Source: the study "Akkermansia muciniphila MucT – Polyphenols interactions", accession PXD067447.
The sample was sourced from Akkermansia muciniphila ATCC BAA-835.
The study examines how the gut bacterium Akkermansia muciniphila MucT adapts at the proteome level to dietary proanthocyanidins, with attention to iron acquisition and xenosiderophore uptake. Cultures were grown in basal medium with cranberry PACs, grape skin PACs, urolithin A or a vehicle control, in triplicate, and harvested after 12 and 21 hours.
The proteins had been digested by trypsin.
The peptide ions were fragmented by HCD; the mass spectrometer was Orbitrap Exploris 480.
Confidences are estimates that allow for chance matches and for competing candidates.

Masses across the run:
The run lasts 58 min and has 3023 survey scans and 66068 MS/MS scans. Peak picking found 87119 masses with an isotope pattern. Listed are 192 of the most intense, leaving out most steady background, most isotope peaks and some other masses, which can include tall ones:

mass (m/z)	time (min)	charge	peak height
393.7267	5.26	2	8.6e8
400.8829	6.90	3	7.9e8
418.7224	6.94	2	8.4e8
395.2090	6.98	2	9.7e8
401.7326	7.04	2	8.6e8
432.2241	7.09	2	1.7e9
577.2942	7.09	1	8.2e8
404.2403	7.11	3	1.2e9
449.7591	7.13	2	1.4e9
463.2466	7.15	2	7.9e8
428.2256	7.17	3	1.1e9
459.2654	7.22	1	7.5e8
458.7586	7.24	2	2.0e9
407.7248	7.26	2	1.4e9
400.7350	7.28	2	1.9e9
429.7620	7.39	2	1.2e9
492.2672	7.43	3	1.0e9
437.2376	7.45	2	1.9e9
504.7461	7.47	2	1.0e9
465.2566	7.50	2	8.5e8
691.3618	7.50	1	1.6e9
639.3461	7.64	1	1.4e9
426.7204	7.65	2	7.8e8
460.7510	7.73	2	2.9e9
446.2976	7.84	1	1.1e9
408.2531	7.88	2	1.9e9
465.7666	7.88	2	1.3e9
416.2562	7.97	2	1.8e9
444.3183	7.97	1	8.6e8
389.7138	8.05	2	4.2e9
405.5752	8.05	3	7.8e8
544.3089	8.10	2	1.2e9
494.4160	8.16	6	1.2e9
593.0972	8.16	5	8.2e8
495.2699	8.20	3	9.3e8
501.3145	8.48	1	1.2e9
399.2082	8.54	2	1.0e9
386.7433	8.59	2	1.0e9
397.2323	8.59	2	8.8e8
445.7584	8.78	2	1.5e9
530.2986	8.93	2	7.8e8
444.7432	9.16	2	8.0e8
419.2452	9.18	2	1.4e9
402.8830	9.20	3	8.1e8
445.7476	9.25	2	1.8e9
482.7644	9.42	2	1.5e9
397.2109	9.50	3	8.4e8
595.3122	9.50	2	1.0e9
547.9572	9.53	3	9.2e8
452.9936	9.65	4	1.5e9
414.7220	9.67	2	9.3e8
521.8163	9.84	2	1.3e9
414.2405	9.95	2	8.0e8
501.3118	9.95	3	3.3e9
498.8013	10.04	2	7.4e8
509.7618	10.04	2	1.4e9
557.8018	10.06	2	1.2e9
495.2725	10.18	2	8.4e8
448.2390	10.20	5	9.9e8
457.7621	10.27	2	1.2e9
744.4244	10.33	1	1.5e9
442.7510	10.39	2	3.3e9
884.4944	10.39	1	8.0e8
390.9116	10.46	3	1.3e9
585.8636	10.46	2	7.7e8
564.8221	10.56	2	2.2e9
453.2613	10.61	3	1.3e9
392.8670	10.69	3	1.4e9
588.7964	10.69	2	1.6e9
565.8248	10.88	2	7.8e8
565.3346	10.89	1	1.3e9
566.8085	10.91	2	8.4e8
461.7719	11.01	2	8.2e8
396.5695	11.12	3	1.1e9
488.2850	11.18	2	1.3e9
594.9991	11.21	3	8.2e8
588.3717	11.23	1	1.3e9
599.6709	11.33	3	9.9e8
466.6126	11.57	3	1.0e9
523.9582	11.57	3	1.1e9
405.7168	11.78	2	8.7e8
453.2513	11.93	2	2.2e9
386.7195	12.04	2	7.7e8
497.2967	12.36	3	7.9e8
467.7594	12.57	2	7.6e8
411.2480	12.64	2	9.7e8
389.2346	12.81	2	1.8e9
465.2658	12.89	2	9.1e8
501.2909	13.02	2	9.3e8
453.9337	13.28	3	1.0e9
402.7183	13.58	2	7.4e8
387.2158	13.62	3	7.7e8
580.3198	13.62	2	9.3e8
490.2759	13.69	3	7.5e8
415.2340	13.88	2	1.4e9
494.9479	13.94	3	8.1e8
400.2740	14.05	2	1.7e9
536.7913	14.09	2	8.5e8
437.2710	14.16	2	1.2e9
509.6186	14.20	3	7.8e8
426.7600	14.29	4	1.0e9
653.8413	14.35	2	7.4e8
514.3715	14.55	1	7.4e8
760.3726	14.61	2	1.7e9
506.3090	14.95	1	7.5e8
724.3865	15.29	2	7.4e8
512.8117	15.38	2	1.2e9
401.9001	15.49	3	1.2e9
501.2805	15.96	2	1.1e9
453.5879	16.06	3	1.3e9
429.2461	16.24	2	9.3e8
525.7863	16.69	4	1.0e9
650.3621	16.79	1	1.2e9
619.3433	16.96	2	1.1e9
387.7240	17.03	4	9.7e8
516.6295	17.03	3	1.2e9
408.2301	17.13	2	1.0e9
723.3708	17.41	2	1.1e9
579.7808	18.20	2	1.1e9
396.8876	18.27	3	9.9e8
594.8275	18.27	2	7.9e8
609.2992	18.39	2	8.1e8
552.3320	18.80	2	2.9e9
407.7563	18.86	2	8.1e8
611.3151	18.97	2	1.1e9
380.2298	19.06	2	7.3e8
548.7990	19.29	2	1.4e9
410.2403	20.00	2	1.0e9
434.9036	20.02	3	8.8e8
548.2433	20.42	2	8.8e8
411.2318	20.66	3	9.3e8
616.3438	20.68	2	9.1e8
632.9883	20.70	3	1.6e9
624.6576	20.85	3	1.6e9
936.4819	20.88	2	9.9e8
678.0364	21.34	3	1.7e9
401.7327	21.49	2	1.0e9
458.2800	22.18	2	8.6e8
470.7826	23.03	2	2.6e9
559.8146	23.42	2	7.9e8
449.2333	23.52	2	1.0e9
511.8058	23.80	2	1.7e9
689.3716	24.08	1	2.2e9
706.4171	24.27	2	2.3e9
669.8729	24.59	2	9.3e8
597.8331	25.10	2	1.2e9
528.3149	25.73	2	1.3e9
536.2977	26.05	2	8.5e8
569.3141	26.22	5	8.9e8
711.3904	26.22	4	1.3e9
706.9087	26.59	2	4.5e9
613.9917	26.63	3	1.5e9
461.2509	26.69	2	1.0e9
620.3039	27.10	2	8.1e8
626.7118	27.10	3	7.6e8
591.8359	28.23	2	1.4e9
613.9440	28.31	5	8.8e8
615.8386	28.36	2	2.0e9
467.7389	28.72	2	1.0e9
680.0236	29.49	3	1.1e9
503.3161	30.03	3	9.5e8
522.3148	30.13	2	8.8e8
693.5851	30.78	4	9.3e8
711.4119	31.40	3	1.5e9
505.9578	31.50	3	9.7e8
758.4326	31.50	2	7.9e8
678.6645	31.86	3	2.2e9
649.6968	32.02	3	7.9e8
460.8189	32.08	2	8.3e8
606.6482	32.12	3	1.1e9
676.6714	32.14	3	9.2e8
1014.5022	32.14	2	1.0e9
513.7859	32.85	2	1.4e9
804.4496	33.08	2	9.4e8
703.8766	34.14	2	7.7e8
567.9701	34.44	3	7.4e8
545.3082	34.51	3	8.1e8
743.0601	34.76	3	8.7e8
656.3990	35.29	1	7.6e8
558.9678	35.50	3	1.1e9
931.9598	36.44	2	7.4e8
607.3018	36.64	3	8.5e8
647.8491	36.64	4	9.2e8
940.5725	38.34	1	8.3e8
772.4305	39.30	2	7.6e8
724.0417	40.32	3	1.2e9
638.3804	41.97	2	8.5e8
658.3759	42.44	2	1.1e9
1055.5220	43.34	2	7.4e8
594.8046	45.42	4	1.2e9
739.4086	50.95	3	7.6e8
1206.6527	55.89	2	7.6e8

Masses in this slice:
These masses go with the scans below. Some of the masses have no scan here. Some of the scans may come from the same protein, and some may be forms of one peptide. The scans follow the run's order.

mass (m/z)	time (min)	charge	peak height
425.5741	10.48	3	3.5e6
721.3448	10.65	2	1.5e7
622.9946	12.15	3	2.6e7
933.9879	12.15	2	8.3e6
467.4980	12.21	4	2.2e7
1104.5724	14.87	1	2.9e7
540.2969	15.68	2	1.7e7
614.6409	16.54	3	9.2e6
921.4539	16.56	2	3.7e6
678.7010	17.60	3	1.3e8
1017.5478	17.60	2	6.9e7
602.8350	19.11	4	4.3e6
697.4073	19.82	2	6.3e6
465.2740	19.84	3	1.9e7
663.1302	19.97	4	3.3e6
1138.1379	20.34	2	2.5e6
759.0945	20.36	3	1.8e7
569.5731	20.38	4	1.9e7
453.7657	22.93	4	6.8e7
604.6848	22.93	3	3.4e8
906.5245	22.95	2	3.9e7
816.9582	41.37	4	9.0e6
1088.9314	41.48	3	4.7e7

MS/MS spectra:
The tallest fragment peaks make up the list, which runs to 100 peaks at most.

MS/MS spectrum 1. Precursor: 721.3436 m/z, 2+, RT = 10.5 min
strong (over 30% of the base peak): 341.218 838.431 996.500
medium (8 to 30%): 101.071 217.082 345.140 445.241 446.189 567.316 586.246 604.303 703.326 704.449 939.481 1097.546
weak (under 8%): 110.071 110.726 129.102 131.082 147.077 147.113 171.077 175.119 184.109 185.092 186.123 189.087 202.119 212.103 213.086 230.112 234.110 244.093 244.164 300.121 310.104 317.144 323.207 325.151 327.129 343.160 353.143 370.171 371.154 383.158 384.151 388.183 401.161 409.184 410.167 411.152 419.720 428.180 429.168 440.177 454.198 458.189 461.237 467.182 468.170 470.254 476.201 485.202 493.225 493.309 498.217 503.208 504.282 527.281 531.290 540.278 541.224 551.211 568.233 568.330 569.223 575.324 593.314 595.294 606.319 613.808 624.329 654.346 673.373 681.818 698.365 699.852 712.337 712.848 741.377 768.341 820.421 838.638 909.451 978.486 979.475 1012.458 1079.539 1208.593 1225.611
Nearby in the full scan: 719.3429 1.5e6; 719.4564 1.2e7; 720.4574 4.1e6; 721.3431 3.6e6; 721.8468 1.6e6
Best candidate: TDQTGTPSSPEPPK 99%
Source protein: Uncharacterized protein (Amuc_0126, B2ULS6)
Identified fragments: 101.071 immonium Q; 129.102 y(1)-H2O; 147.113 y(1); 185.092 internal PS; 189.087 a(2); 202.119 internal QT-CO; 212.103 internal QT-H2O; 217.082 b(2); 230.112 internal QT; 244.093 internal DQ; 244.164 y(2); 317.144 a(3); 323.207 y(3)-H2O; 327.129 b(3)-H2O; 341.218 y(3); 343.160 internal GTPS; 345.140 b(3); 388.183 internal QTGT; 419.720 y(8)^2; 428.180 b(4)-H2O; 429.168 b(4)-NH3; 446.189 b(4); 461.237 y(9)-H2O^2; 485.202 b(5)-H2O; 498.217 internal PSSPE; 503.208 b(5); 540.278 y(11)-H2O^2; 567.316 y(5); 586.246 b(6)-H2O; 604.303 y(12)-H2O^2; 654.346 y(6); 712.337 precursor-H2O^2; 741.377 y(7); 820.421 y(8)-H2O; 838.431 y(8); 939.481 y(9); 978.486 y(10)-H2O; 979.475 y(10)-NH3; 996.500 y(10); 1079.539 y(11)-H2O; 1097.546 y(11); 1208.593 y(12)-NH3; 1225.611 y(12)

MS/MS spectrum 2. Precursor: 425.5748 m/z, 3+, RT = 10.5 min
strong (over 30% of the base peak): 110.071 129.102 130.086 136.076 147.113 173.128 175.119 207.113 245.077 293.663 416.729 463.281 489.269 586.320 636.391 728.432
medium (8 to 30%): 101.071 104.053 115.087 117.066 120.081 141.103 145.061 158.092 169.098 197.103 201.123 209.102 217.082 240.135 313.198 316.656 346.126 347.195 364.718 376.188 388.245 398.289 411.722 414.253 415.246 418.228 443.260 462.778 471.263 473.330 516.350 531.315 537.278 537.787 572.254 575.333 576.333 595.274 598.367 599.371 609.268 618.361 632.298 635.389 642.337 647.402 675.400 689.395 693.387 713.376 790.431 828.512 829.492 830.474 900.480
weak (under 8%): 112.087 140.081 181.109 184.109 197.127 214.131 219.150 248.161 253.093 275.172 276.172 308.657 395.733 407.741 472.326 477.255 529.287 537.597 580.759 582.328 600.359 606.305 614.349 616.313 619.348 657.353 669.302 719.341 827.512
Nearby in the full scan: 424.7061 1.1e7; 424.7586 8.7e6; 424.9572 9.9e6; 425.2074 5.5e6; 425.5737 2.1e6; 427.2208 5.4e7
Best candidate: VFKTAAAPAAAEK 99%
Source protein: Uncharacterized protein (Amuc_0126, B2ULS6)
Identified fragments: 120.081 immonium F; 129.102 y(1)-H2O; 130.086 y(1)-NH3; 147.113 y(1); 219.150 a(2); 293.663 y(6)^2; 347.195 y(3); 418.228 y(4); 471.263 y(5)-H2O; 489.269 y(5); 586.320 y(6); 600.359 b(6)-H2O; 618.361 b(6); 657.353 y(7); 689.395 b(7); 900.480 y(10)

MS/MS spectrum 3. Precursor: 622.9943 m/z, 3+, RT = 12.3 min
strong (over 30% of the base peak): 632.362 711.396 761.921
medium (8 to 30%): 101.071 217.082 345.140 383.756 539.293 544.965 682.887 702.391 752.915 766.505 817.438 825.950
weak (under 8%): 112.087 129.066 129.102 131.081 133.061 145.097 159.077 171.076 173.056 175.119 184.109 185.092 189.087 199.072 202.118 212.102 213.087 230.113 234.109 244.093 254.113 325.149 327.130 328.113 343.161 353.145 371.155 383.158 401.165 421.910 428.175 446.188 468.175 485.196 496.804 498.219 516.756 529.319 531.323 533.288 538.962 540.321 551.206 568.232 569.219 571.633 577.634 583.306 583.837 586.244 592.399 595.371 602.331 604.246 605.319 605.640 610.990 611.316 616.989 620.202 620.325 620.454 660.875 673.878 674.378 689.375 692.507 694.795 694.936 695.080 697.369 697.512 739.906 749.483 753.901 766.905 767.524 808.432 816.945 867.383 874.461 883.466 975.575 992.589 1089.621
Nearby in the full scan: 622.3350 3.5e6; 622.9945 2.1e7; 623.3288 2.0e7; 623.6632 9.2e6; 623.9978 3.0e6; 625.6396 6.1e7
Relative to scan 1, this peptide measures about 425.29 Da heavier. Shared peaks include scan 1's b(2), b(3) and b(4). Moved by the same mass, divided by the ion's charge: scan 1's y(3) to 766.505 (y(6) here), y(8)^2 to 632.362 (y(11)^2 here).
Best candidate: TDQTGTPSSPEPPKLRR 99%
Source protein: Uncharacterized protein (Amuc_0126, B2ULS6)
Identified fragments: 101.071 immonium Q; 112.087 immonium R-NH3; 131.081 internal TG-CO; 159.077 internal TG; 175.119 y(1); 185.092 internal PS; 189.087 a(2); 199.072 b(2)-H2O; 202.118 internal QT-CO; 212.102 internal QT-H2O; 217.082 b(2); 230.113 internal QT; 244.093 internal DQ; 327.130 b(3)-H2O; 328.113 b(3)-NH3; 343.161 internal GTPS; 345.140 b(3); 383.756 y(6)^2; 401.165 internal SSPE; 428.175 b(4)-H2O; 446.188 b(4); 485.196 b(5)-H2O; 496.804 y(8)^2; 498.219 internal PSSPE; 540.321 y(9)^2; 583.837 y(10)^2; 586.244 b(6)-H2O; 616.989 precursor-H2O^3; 632.362 y(11)^2; 673.878 y(12)-H2O^2; 674.378 y(12)-NH3^2; 682.887 y(12)^2; 702.391 y(13)-H2O^2; 711.396 y(13)^2; 749.483 y(6)-NH3; 752.915 y(14)-H2O^2; 761.921 y(14)^2; 766.505 y(6); 816.945 y(15)-H2O^2; 817.438 y(15)-NH3^2; 825.950 y(15)^2; 874.461 y(16)-H2O^2; 883.466 y(16)^2; 975.575 y(8)-NH3

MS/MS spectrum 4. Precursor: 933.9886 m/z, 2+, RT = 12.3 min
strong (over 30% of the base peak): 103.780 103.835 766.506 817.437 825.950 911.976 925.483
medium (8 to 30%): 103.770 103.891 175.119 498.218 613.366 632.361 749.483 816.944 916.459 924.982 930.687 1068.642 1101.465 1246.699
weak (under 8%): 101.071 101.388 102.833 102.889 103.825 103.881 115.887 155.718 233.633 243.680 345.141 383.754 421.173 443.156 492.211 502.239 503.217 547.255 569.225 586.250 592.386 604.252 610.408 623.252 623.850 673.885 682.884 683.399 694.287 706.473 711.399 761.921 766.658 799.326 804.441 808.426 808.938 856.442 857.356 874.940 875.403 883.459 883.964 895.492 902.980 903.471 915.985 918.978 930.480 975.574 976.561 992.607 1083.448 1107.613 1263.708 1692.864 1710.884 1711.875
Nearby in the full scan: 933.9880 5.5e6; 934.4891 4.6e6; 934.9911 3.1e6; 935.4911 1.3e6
The same neutral mass as scan 3, in a different charge state and at about the same time. Shared peaks include scan 3's y(1), y(6), y(11)^2, y(12)^2, y(13)^2, y(14)^2, y(15)^2 and y(16)^2.
Best candidate: TDQTGTPSSPEPPKLRR 99%
Source protein: Uncharacterized protein (Amuc_0126, B2ULS6)
Identified fragments: 101.071 immonium Q; 175.119 y(1); 345.141 b(3); 498.218 internal PSSPE; 503.217 b(5); 586.250 b(6)-H2O; 604.252 b(6); 623.850 y(11)-NH3^2; 632.361 y(11)^2; 673.885 y(12)-H2O^2; 682.884 y(12)^2; 711.399 y(13)^2; 749.483 y(6)-NH3; 761.921 y(14)^2; 766.506 y(6); 816.944 y(15)-H2O^2; 817.437 y(15)-NH3^2; 825.950 y(15)^2; 857.356 b(9)-H2O; 874.940 y(16)-NH3^2; 883.459 y(16)^2; 883.964 y(16)^2 isotope; 924.982 precursor-H2O^2; 925.483 precursor-NH3^2; 975.574 y(8)-NH3; 992.607 y(8); 1083.448 b(11)-H2O; 1101.465 b(11); 1246.699 y(11)-NH3; 1263.708 y(11); 1692.864 b(16)

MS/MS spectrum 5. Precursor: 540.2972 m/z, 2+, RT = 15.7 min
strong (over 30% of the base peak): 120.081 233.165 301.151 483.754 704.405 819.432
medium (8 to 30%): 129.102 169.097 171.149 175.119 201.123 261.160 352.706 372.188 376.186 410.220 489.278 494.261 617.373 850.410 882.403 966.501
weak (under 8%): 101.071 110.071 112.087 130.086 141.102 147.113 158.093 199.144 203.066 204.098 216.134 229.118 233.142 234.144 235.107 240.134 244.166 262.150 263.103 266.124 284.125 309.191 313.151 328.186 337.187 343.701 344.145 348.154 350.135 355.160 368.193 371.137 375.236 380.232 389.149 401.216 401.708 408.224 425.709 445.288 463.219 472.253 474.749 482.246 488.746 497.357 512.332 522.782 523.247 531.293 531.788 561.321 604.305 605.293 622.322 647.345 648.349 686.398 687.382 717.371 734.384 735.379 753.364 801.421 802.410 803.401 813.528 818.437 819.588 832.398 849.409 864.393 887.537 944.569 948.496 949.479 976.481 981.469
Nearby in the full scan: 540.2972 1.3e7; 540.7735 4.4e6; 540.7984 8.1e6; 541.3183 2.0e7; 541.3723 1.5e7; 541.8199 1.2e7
Best candidate: LFDSKNLSR 99%
Source protein: Uncharacterized protein (Amuc_0126, B2ULS6)
Identified fragments: 112.087 immonium R-NH3; 120.081 immonium F; 158.093 y(1)-NH3; 175.119 y(1); 201.123 internal LS; 203.066 internal DS; 216.134 internal SK; 233.165 a(2); 235.107 internal FD-CO; 261.160 b(2); 262.150 y(2); 263.103 internal FD; 309.191 y(5)^2; 343.701 y(6)-H2O^2; 350.135 internal FDS; 352.706 y(6)^2; 375.236 y(3); 376.186 b(3); 401.708 y(7)-NH3^2; 410.220 y(7)^2; 463.219 b(4); 472.253 y(4)-NH3; 474.749 y(8)-H2O^2; 483.754 y(8)^2; 489.278 y(4); 531.293 precursor-H2O^2; 531.788 precursor-NH3^2; 617.373 y(5); 686.398 y(6)-H2O; 687.382 y(6)-NH3; 704.405 y(6); 801.421 b(7)-NH3; 802.410 y(7)-NH3; 818.437 b(7); 819.432 y(7); 948.496 y(8)-H2O; 949.479 y(8)-NH3; 966.501 y(8)
Probable co-eluting peptide: VVEMQPYSK (2+), giving 147.113 y(1); 199.144 b(2); 234.144 y(2); 328.186 b(3); 494.261 y(4); 622.322 y(5); 753.364 y(6); 882.403 y(7); 981.469 y(8)

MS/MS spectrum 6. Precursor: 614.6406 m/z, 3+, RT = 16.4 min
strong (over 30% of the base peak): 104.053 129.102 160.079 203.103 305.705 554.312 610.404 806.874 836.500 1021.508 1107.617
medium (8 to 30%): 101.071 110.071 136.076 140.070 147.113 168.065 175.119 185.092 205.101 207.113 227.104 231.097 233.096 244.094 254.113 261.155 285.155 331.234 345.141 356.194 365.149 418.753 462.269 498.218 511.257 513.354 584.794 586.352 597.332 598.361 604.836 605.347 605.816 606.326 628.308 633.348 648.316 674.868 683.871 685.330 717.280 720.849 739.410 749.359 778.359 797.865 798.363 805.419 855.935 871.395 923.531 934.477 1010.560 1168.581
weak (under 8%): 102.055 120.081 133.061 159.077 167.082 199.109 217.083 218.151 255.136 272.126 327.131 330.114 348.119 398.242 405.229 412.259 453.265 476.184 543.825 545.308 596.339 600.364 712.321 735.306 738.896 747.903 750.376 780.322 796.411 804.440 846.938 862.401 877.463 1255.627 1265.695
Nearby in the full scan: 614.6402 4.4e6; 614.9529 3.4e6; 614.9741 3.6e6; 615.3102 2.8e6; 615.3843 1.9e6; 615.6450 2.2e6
Best candidate: MTDQTGTPSSPEPPKLR 99%
Source protein: Uncharacterized protein (Amuc_0126, B2ULS6)
Identified fragments: 101.071 immonium Q; 102.055 immonium E; 104.053 immonium M; 159.077 internal TG; 167.082 internal PS-H2O; 175.119 y(1); 185.092 internal PS; 199.109 internal TP; 205.101 a(2); 217.083 internal TD; 227.104 internal PE; 233.096 b(2); 244.094 internal DQ; 254.113 internal PSS-H2O; 272.126 internal PSS; 305.705 y(5)^2; 327.131 internal TDQ-H2O; 330.114 b(3)-H2O; 345.141 internal TDQ; 348.119 b(3); 418.753 y(7)^2; 453.265 y(8)-H2O^2; 462.269 y(8)^2; 476.184 b(4); 498.218 internal PSSPE; 513.354 y(4); 545.308 y(10)-H2O^2; 554.312 y(10)^2; 604.836 y(11)^2; 610.404 y(5); 633.348 y(12)^2; 674.868 y(13)-H2O^2; 683.871 y(13)^2; 735.306 b(7); 738.896 y(14)-H2O^2; 747.903 y(14)^2; 796.411 y(15)-H2O^2; 805.419 y(15)^2; 836.500 y(7); 846.938 y(16)-H2O^2; 855.935 y(16)^2; 923.531 y(8); 1010.560 y(9); 1107.617 y(10); 1265.695 y(12)
Probable co-eluting peptide: TEGDANSFSGKTNEMVR (3+), giving 231.097 b(2); 405.229 y(3); 648.316 y(5); 749.359 y(6); 877.463 y(7); 934.477 y(8); 1021.508 y(9); 1168.581 y(10)

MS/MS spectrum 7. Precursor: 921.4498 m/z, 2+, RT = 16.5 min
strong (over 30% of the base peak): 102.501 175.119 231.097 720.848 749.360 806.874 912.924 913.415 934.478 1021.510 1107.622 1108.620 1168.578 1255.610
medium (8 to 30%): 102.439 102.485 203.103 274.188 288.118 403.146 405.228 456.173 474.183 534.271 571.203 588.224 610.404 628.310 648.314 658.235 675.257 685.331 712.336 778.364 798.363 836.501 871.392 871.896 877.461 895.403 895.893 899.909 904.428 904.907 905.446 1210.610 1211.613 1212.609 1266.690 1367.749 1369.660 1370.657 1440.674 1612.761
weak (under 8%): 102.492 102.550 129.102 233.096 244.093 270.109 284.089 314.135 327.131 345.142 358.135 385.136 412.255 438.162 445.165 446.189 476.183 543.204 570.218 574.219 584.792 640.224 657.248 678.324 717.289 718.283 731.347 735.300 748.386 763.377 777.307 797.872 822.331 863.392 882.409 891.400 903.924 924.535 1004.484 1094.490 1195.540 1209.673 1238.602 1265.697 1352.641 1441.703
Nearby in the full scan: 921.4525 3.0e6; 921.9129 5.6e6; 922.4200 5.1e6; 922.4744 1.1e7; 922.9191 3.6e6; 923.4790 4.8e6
Same neutral mass as scan 6, in a different charge state and at about the same time. The peaks in common include scan 6's b(2), b(4), b(7), y(1), y(5), y(7), y(10) and y(12).
Best candidate: MTDQTGTPSSPEPPKLR 90%
Source protein: Uncharacterized protein (Amuc_0126, B2ULS6)
Identified fragments: 175.119 y(1); 233.096 b(2); 476.183 b(4); 610.404 y(5); 717.289 b(7)-H2O; 735.300 b(7); 836.501 y(7); 1107.622 y(10); 1265.697 y(12)
Probable co-eluting peptide: TEGDANSFSGKTNEMVR (2+), giving 231.097 b(2); 274.188 y(2); 288.118 b(3); 403.146 b(4); 405.228 y(3); 474.183 b(5); 534.271 y(4); 588.224 b(6); 648.314 y(5); 675.257 b(7); 749.360 y(6); 822.331 b(8); 877.461 y(7); 934.478 y(8); 1021.510 y(9); 1168.578 y(10); 1255.610 y(11); 1369.660 y(12)

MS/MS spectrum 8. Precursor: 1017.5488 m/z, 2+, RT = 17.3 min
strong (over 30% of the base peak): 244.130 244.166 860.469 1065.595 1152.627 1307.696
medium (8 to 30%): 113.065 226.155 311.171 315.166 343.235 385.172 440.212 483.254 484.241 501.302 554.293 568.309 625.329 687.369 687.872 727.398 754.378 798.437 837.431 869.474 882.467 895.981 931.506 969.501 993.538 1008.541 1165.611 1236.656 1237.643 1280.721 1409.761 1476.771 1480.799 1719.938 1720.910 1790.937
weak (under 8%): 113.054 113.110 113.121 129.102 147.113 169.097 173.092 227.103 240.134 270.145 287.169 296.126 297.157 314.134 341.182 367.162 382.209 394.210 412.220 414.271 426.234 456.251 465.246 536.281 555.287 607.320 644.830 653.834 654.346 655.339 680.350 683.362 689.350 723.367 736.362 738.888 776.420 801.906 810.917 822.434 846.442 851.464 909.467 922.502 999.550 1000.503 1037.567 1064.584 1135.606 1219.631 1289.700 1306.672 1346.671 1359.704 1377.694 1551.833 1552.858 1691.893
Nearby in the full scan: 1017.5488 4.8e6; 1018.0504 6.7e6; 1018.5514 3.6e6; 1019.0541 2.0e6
Best candidate: TAAAPAAAEKSPVAAPESAVPK 99%
Source protein: Uncharacterized protein (Amuc_0126, B2ULS6)
Identified fragments: 129.102 y(1)-H2O; 147.113 y(1); 169.097 internal AP; 173.092 b(2); 226.155 y(2)-H2O; 227.103 internal PE; 240.134 internal AAP; 244.130 b(3); 244.166 y(2); 287.169 a(4); 296.126 internal PES-H2O; 297.157 b(4)-H2O; 311.171 internal AAAP; 314.134 internal PES; 315.166 b(4); 343.235 y(3); 385.172 internal APES; 394.210 b(5)-H2O; 412.220 b(5); 414.271 y(4); 440.212 internal PAAAE; 465.246 b(6)-H2O; 483.254 b(6); 484.241 internal PESAV; 501.302 y(5); 536.281 b(7)-H2O; 554.293 b(7); 568.309 y(12)-NH3^2; 607.320 b(8)-H2O; 625.329 b(8); 654.346 b(15)^2; 727.398 y(7); 736.362 b(9)-H2O; 754.378 b(9); 776.420 y(16)^2; 798.437 y(8); 801.906 b(18)-H2O^2; 810.917 b(18)^2; 837.431 b(19)-H2O^2; 846.442 b(19)^2; 851.464 y(9)-H2O; 860.469 y(18)^2; 869.474 y(9); 882.467 b(10); 922.502 y(20)-H2O^2; 931.506 y(20)^2; 969.501 b(11); 1008.541 precursor-H2O^2; 1065.595 y(11); 1135.606 y(12)-NH3; 1152.627 y(12); 1165.611 b(13); 1219.631 b(14)-NH3; 1236.656 b(14); 1280.721 y(13); 1289.700 b(15)-H2O; 1307.696 b(15); 1409.761 y(14); 1480.799 y(15); 1551.833 y(16); 1719.938 y(18); 1790.937 b(20)

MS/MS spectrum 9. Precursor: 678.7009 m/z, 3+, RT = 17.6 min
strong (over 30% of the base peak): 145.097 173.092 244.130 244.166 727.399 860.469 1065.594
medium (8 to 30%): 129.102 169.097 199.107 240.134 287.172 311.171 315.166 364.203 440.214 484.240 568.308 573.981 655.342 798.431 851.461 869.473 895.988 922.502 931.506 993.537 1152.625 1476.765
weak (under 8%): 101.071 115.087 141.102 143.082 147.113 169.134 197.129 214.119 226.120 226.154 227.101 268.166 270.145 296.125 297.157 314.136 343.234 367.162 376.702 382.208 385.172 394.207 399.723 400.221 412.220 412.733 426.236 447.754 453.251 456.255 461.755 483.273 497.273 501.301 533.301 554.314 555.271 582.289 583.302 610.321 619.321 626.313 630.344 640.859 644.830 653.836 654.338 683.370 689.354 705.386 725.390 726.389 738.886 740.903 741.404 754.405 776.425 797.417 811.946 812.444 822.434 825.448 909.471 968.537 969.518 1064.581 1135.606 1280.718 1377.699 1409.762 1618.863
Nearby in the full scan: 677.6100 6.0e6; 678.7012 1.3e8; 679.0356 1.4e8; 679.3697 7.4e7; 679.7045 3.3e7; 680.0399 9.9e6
The same neutral mass as scan 8, in a different charge state and at about the same time. The peaks in common include scan 8's y(9), y(11), y(12), y(13), y(14), y(16)^2, y(18)^2 and y(20)^2.
Best candidate: TAAAPAAAEKSPVAAPESAVPK 99%
Source protein: Uncharacterized protein (Amuc_0126, B2ULS6)
Identified fragments: 115.087 internal AA-CO; 129.102 y(1)-H2O; 141.102 internal AP-CO; 143.082 internal AA; 145.097 a(2); 147.113 y(1); 169.097 internal AP; 169.134 internal PV-CO; 173.092 b(2); 197.129 internal PV; 199.107 internal PE-CO; 214.119 internal AAA; 226.120 b(3)-H2O; 226.154 y(2)-H2O; 227.101 internal PE; 240.134 internal AAP; 244.130 b(3); 244.166 y(2); 268.166 internal PVA; 287.172 a(4); 296.125 internal PES-H2O; 297.157 b(4)-H2O; 311.171 internal AAAP; 314.136 internal PES; 315.166 b(4); 343.234 y(3); 364.203 y(7)^2; 385.172 internal APES; 394.207 b(5)-H2O; 399.723 y(8)^2; 400.221 internal AAEK; 412.220 b(5); 426.236 y(9)-H2O^2; 440.214 internal PAAAE; 484.240 internal PESAV; 501.301 y(5); 533.301 y(11)^2; 568.308 y(12)-NH3^2; 610.321 b(14)-NH3^2; 630.344 y(6); 640.859 y(13)^2; 705.386 y(14)^2; 727.399 y(7); 740.903 y(15)^2; 741.404 y(15)^2 isotope; 776.425 y(16)^2; 798.431 y(8); 811.946 y(17)^2; 812.444 y(17)^2 isotope; 851.461 y(9)-H2O; 860.469 y(18)^2; 869.473 y(9); 895.988 y(19)^2; 922.502 y(20)-H2O^2; 931.506 y(20)^2; 968.537 y(10); 1065.594 y(11); 1135.606 y(12)-NH3; 1152.625 y(12); 1280.718 y(13); 1409.762 y(14)

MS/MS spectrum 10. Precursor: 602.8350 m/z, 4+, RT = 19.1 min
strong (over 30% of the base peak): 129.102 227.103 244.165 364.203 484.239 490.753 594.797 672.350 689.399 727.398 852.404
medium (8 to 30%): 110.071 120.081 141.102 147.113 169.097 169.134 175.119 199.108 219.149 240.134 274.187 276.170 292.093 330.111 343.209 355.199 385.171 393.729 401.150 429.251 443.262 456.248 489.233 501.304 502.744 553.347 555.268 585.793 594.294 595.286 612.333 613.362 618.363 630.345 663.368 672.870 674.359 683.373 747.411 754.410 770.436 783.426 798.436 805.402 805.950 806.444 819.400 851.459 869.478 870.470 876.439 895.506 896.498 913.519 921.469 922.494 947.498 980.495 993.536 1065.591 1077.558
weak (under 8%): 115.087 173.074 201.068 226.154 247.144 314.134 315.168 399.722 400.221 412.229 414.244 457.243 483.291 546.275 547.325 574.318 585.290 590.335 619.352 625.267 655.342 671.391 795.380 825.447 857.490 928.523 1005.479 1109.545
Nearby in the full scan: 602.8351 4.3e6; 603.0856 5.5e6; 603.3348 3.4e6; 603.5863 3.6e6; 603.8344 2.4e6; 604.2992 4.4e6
Against scan 8, the neutral mass is about 374.23 Da heavier. Shared peaks include scan 8's y(1), y(2), y(5), y(7), y(8), y(9) and y(11). Shifted by that mass: scan 8's b(2) to 547.325 (b(5) here), b(3) to 618.363 (b(6) here), b(4) to 689.399 (b(7) here), b(6) to 857.490 (b(9) here), b(7) to 928.523 (b(10) here).
Best candidate: VFKTAAAPAAAEKSPVAAPESAVPK 99%
Source protein: Uncharacterized protein (Amuc_0126, B2ULS6)
Identified fragments: 120.081 immonium F; 129.102 y(1)-H2O; 147.113 y(1); 219.149 a(2); 226.154 y(2)-H2O; 240.134 internal AAP; 244.165 y(2); 247.144 b(2); 314.134 internal PES; 315.168 internal TAAA; 355.199 y(7)-H2O^2; 364.203 y(7)^2; 385.171 internal APES; 393.729 b(8)^2; 399.722 y(8)^2; 400.221 internal AAEK; 429.251 b(9)^2; 456.248 b(10)-NH3^2; 483.291 y(5)-H2O; 484.239 internal PESAV; 501.304 y(5); 547.325 b(5); 612.333 y(6)-H2O; 618.363 b(6); 630.345 y(6); 663.368 b(14)-H2O^2; 671.391 b(7)-H2O; 689.399 b(7); 727.398 y(7); 770.436 b(16)^2; 798.436 y(8); 805.950 b(17)^2; 851.459 y(9)-H2O; 857.490 b(9); 869.478 y(9); 922.494 y(20)-H2O^2; 928.523 b(10); 1065.591 y(11)

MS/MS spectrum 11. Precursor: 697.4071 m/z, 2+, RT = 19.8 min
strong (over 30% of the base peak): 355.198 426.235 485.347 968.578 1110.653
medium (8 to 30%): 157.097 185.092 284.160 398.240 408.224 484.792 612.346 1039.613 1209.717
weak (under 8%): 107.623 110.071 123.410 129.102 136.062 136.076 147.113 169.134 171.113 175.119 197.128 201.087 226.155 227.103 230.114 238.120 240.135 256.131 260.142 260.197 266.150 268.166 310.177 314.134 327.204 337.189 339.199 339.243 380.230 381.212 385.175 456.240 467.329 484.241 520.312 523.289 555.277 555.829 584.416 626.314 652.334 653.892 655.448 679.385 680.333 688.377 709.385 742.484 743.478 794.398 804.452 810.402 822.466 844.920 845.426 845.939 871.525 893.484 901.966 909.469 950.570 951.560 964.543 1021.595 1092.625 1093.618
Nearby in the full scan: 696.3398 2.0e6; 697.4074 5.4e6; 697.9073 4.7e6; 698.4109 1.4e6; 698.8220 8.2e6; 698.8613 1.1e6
Best candidate: SPVAAPESAVPKLK 99%
Source protein: Uncharacterized protein (Amuc_0126, B2ULS6)
Identified fragments: 129.102 y(1)-H2O; 147.113 y(1); 157.097 a(2); 169.134 internal PV-CO; 171.113 internal VA; 185.092 b(2); 197.128 internal PV; 226.155 internal PK; 227.103 internal PE; 240.135 internal AAP; 260.197 y(2); 266.150 b(3)-H2O; 268.166 internal PVA; 284.160 b(3); 314.134 internal PES; 327.204 a(4); 337.189 b(4)-H2O; 355.198 b(4); 385.175 internal APES; 398.240 a(5); 408.224 b(5)-H2O; 426.235 b(5); 484.241 internal PESAV; 484.792 y(9)^2; 485.347 y(4); 520.312 y(10)^2; 523.289 b(6); 555.829 y(11)^2; 584.416 y(5); 652.334 b(7); 653.892 y(13)^2; 655.448 y(6); 742.484 y(7); 810.402 b(9); 871.525 y(8); 909.469 b(10); 950.570 y(9)-H2O; 951.560 y(9)-NH3; 968.578 y(9); 1021.595 y(10)-H2O; 1039.613 y(10); 1093.618 y(11)-NH3; 1110.653 y(11); 1209.717 y(12)

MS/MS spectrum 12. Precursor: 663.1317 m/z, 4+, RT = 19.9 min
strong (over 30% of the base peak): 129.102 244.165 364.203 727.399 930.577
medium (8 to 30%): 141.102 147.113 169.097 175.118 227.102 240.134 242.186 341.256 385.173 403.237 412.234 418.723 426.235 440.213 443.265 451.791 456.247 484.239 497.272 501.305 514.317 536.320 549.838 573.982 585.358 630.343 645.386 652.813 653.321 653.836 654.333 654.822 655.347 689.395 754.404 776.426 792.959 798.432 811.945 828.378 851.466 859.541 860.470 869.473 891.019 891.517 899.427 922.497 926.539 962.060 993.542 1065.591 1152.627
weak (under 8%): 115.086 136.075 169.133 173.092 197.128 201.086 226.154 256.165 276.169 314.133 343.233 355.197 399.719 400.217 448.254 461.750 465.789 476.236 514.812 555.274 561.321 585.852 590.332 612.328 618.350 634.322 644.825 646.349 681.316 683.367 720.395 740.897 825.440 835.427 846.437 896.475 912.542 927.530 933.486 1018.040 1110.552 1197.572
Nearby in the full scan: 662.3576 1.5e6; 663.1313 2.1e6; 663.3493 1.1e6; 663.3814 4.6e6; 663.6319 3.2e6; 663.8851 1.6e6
Against scan 10, the neutral mass is about 241.19 Da heavier. The peaks in common include that scan's y(5), y(6), y(7), y(7)^2, y(8), y(8)^2, y(9) and y(11). Moved by the same mass, divided by the ion's charge: that scan's b(6) to 859.541 (b(8) here), b(7) to 930.577 (b(9) here), b(8)^2 to 514.317 (b(10)^2 here), b(9)^2 to 549.838 (b(11)^2 here), b(16)^2 to 891.019 (b(18)^2 here).
Best candidate: LKVFKTAAAPAAAEKSPVAAPESAVPK 99%
Source protein: Uncharacterized protein (Amuc_0126, B2ULS6)
Identified fragments: 129.102 y(1)-H2O; 141.102 internal AP-CO; 147.113 y(1); 169.097 internal AP; 169.133 internal PV-CO; 173.092 internal TA; 197.128 internal PV; 201.086 internal AE; 226.154 y(2)-H2O; 227.102 internal PE; 240.134 internal AAP; 242.186 b(2); 244.165 y(2); 276.169 internal FK; 314.133 internal PES; 341.256 b(3); 343.233 y(3); 355.197 y(7)-H2O^2; 364.203 y(7)^2; 385.173 internal APES; 399.719 y(8)^2; 400.217 internal AAEK; 426.235 y(9)-H2O^2; 440.213 internal PAAAE; 448.254 internal FKTA; 465.789 b(9)^2; 484.239 internal PESAV; 501.305 y(5); 514.317 b(10)^2; 549.838 b(11)^2; 561.321 b(17)^3; 573.982 y(18)^3; 585.358 b(12)^2; 612.328 y(6)-H2O; 630.343 y(6); 727.399 y(7); 740.897 y(15)^2; 776.426 y(16)^2; 792.959 b(16)^2; 798.432 y(8); 811.945 y(17)^2; 851.466 y(9)-H2O; 859.541 b(8); 860.470 y(18)^2; 869.473 y(9); 891.019 b(18)^2; 891.517 b(18)^2 isotope; 922.497 y(20)-H2O^2; 926.539 b(19)^2; 930.577 b(9); 962.060 b(20)^2; 1065.591 y(11); 1152.627 y(12)

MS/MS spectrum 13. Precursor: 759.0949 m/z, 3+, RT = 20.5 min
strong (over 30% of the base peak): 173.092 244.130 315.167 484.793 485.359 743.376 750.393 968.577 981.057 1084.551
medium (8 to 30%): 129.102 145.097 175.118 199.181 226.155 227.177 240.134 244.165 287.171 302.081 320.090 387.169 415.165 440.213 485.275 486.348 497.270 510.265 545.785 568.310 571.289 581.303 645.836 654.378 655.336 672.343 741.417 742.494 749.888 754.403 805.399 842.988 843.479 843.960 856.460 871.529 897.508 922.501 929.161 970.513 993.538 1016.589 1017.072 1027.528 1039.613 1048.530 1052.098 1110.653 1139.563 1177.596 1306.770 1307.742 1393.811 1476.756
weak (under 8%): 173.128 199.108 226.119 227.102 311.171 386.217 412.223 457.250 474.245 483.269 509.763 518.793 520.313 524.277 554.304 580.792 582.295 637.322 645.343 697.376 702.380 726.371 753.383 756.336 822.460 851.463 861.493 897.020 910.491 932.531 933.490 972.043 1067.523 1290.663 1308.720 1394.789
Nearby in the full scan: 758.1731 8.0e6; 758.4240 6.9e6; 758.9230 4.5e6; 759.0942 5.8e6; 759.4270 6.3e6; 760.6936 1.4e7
Compared with scan 8, this peptide measures about 241.18 Da heavier. Recurring here: scan 8's b(2), b(3), b(4), b(5) and b(7). Shifted by that mass: scan 8's y(5) to 742.494 (y(7) here), y(7) to 968.577 (y(9) here), y(8) to 1039.613 (y(10) here), y(9) to 1110.653 (y(11) here), y(11) to 1306.770 (y(13) here).
Best candidate: TAAAPAAAEKSPVAAPESAVPKLK 99%
Source protein: Uncharacterized protein (Amuc_0126, B2ULS6)
Identified fragments: 129.102 y(1)-H2O; 145.097 a(2); 173.092 b(2); 199.108 internal PE-CO; 226.119 b(3)-H2O; 226.155 internal PK; 227.102 internal PE; 240.134 internal AAP; 244.130 b(3); 287.171 a(4); 311.171 internal AAAP; 315.167 b(4); 412.223 b(5); 440.213 internal PAAAE; 484.793 y(9)^2; 520.313 y(10)^2; 554.304 b(7); 568.310 internal PAAAEK; 645.343 b(15)-H2O^2; 645.836 b(15)-NH3^2; 742.494 y(7); 861.493 y(17)^2; 871.529 y(8); 897.020 y(18)^2; 932.531 y(19)^2; 968.577 y(9); 972.043 y(20)-H2O^2; 981.057 y(20)^2; 1016.589 y(21)^2; 1039.613 y(10); 1048.530 b(12)-H2O; 1052.098 y(22)^2; 1110.653 y(11); 1290.663 b(15)-NH3; 1306.770 y(13); 1393.811 y(14)

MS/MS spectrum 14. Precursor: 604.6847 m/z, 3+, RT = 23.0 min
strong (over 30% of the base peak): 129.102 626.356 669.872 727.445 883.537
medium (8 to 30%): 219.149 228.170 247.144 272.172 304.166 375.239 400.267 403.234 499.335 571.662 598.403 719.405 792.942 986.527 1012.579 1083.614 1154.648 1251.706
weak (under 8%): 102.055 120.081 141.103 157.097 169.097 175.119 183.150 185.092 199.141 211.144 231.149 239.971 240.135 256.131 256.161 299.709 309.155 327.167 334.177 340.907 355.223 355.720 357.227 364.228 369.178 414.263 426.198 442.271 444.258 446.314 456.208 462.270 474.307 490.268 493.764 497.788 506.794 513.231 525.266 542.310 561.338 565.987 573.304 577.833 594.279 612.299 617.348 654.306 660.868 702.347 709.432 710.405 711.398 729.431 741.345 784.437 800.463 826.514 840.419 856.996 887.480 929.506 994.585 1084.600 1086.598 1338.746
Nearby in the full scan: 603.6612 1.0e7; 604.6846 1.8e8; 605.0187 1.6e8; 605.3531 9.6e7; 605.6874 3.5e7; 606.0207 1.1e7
Best candidate: VKFVSPAAEGVEVVKPR 99%
Source protein: Uncharacterized protein (Amuc_0126, B2ULS6)
Identified fragments: 102.055 immonium E; 120.081 immonium F; 129.102 internal GV-CO; 141.103 internal PA-CO; 157.097 internal GV; 169.097 internal PA; 175.119 y(1); 185.092 internal SP; 211.144 b(2)-NH3; 219.149 internal FV-CO; 228.170 b(2); 240.135 internal PAA; 247.144 internal FV; 256.131 internal SPA; 272.172 y(2); 299.709 y(5)^2; 327.167 internal SPAA; 334.177 internal FVS; 355.223 y(6)-H2O^2; 357.227 b(3)-H2O; 364.228 y(6)^2; 369.178 internal PAAE; 375.239 b(3); 400.267 y(3); 426.198 internal PAAEG; 442.271 y(8)^2; 446.314 a(4); 462.270 internal KFVS; 474.307 b(4); 493.764 b(10)^2; 497.788 y(9)-H2O^2; 499.335 y(4); 506.794 y(9)^2; 525.266 internal PAAEGV; 542.310 y(10)^2; 561.338 b(5); 571.662 y(16)^3; 577.833 y(11)^2; 598.403 y(5); 617.348 y(12)-H2O^2; 626.356 y(12)^2; 660.868 y(13)-H2O^2; 669.872 y(13)^2; 709.432 y(6)-H2O; 710.405 y(14)-H2O^2; 719.405 y(14)^2; 727.445 y(6); 729.431 b(7); 784.437 y(15)-NH3^2; 792.942 y(15)^2; 800.463 b(8); 826.514 y(7); 856.996 y(16)^2; 883.537 y(8); 929.506 b(9); 986.527 b(10); 1012.579 y(9); 1083.614 y(10); 1154.648 y(11); 1251.706 y(12); 1338.746 y(13)

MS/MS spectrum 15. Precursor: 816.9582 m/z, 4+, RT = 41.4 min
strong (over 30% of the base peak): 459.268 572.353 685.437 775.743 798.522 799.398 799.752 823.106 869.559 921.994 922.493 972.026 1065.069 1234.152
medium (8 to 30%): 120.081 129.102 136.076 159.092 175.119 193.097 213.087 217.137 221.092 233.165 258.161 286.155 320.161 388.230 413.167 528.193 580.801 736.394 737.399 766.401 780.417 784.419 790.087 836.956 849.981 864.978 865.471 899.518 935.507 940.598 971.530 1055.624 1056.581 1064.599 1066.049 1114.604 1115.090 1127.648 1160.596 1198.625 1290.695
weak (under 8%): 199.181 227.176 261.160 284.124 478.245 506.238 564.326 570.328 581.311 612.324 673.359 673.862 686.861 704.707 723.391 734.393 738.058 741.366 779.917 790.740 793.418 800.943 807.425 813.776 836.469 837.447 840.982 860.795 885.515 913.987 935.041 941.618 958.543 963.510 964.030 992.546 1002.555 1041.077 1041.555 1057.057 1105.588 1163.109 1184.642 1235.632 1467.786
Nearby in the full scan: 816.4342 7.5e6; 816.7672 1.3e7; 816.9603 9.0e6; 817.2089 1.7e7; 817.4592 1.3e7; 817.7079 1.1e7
Best candidate: LFDSKNLSRVPDVKVVPDAEDAALLLANVR 99%
Source protein: Uncharacterized protein (Amuc_0126, B2ULS6)
Identified fragments: 120.081 immonium F; 175.119 y(1); 199.181 internal LL-CO; 213.087 internal PD; 227.176 internal LL; 233.165 a(2); 261.160 b(2); 284.124 internal PDA; 388.230 y(3); 413.167 internal PDAE; 459.268 y(4); 528.193 internal PDAED; 572.353 y(5); 685.437 y(6); 686.861 b(12)^2; 734.393 y(14)^2; 736.394 b(13)^2; 737.399 b(20)^3; 775.743 b(21)^3; 798.522 y(7); 823.106 b(23)^3; 840.982 b(15)-H2O^2; 849.981 b(15)^2; 860.795 b(24)^3; 869.559 y(8); 899.518 b(16)^2; 940.598 y(9); 1041.077 b(19)^2; 1055.624 y(10); 1105.588 b(20)^2; 1163.109 b(21)^2; 1198.625 b(22)^2; 1234.152 b(23)^2; 1290.695 b(24)^2; 1467.786 y(14)

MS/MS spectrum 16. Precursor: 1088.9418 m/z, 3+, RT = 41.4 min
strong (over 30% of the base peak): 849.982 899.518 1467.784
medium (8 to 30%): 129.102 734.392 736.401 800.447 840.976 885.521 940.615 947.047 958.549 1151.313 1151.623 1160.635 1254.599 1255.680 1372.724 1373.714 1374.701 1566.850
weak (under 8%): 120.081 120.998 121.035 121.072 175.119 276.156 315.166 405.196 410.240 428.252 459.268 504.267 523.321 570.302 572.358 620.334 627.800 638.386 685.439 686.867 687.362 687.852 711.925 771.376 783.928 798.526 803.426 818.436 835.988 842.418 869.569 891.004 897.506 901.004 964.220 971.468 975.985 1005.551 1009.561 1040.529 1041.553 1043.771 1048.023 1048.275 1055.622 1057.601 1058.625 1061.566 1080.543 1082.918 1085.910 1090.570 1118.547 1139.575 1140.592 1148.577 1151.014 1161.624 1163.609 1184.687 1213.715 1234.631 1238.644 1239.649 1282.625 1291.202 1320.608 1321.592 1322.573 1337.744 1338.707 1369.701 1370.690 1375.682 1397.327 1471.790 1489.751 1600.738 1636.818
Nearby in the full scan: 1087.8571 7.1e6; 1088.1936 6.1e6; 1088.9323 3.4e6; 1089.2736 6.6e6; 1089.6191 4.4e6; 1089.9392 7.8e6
Same neutral mass as scan 15, in a different charge state and at about the same time. Shared peaks include scan 15's y(4), y(5), y(6), y(7), y(8), y(10), y(14) and y(14)^2.
Best candidate: LFDSKNLSRVPDVKVVPDAEDAALLLANVR 99%
Source protein: Uncharacterized protein (Amuc_0126, B2ULS6)
Identified fragments: 120.081 immonium F; 175.119 y(1); 315.166 internal NLS; 459.268 y(4); 572.358 y(5); 638.386 internal PDVKVV; 685.439 y(6); 686.867 b(12)^2; 734.392 y(14)^2; 736.401 b(13)^2; 783.928 y(15)^2; 798.526 y(7); 800.447 b(14)^2; 818.436 b(7); 840.976 b(15)-H2O^2; 849.982 b(15)^2; 869.569 y(8); 891.004 b(16)-NH3^2; 897.506 y(17)^2; 899.518 b(16)^2; 947.047 y(18)^2; 1005.551 b(18)^2; 1055.622 y(10); 1061.566 b(9); 1082.918 precursor-H2O^3; 1160.635 b(10); 1337.744 y(25)^2; 1338.707 b(25)-NH3^2; 1372.724 b(12); 1467.784 y(14); 1471.790 b(13); 1566.850 y(15)

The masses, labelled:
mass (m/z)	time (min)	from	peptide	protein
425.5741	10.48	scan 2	VFKTAAAPAAAEK	Uncharacterized protein (B2ULS6)
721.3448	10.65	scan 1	TDQTGTPSSPEPPK	Uncharacterized protein (B2ULS6)
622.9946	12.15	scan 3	TDQTGTPSSPEPPKLRR	Uncharacterized protein (B2ULS6)
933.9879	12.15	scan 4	TDQTGTPSSPEPPKLRR	Uncharacterized protein (B2ULS6)
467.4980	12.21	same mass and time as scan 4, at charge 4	TDQTGTPSSPEPPKLRR	Uncharacterized protein (B2ULS6)
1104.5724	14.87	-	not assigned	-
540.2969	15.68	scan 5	LFDSKNLSR	Uncharacterized protein (B2ULS6)
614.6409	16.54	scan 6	MTDQTGTPSSPEPPKLR	Uncharacterized protein (B2ULS6)
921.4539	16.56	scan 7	MTDQTGTPSSPEPPKLR	Uncharacterized protein (B2ULS6)
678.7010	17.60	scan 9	TAAAPAAAEKSPVAAPESAVPK	Uncharacterized protein (B2ULS6)
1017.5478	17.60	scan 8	TAAAPAAAEKSPVAAPESAVPK	Uncharacterized protein (B2ULS6)
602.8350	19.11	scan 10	VFKTAAAPAAAEKSPVAAPESAVPK	Uncharacterized protein (B2ULS6)
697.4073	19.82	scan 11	SPVAAPESAVPKLK	Uncharacterized protein (B2ULS6)
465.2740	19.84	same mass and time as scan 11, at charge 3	SPVAAPESAVPKLK	Uncharacterized protein (B2ULS6)
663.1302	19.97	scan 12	LKVFKTAAAPAAAEKSPVAAPESAVPK	Uncharacterized protein (B2ULS6)
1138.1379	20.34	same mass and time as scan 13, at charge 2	TAAAPAAAEKSPVAAPESAVPKLK	Uncharacterized protein (B2ULS6)
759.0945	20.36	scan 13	TAAAPAAAEKSPVAAPESAVPKLK	Uncharacterized protein (B2ULS6)
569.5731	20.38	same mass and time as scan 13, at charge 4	TAAAPAAAEKSPVAAPESAVPKLK	Uncharacterized protein (B2ULS6)
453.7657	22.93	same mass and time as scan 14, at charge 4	VKFVSPAAEGVEVVKPR	Uncharacterized protein (B2ULS6)
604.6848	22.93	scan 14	VKFVSPAAEGVEVVKPR	Uncharacterized protein (B2ULS6)
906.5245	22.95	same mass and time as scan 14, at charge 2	VKFVSPAAEGVEVVKPR	Uncharacterized protein (B2ULS6)
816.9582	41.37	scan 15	LFDSKNLSRVPDVKVVPDAEDAALLLANVR	Uncharacterized protein (B2ULS6)
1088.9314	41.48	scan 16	LFDSKNLSRVPDVKVVPDAEDAALLLANVR	Uncharacterized protein (B2ULS6)

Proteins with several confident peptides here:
- Scans 1, 2, 3, 4, 5, 6, 7, 8, 9, 10, 11, 12, 13, 14, 15 and 16: 12 peptides of Uncharacterized protein (Amuc_0126, B2ULS6). These scans cover residues 1-18, 31-47, 214-242 and 360-389 of its 769 residues.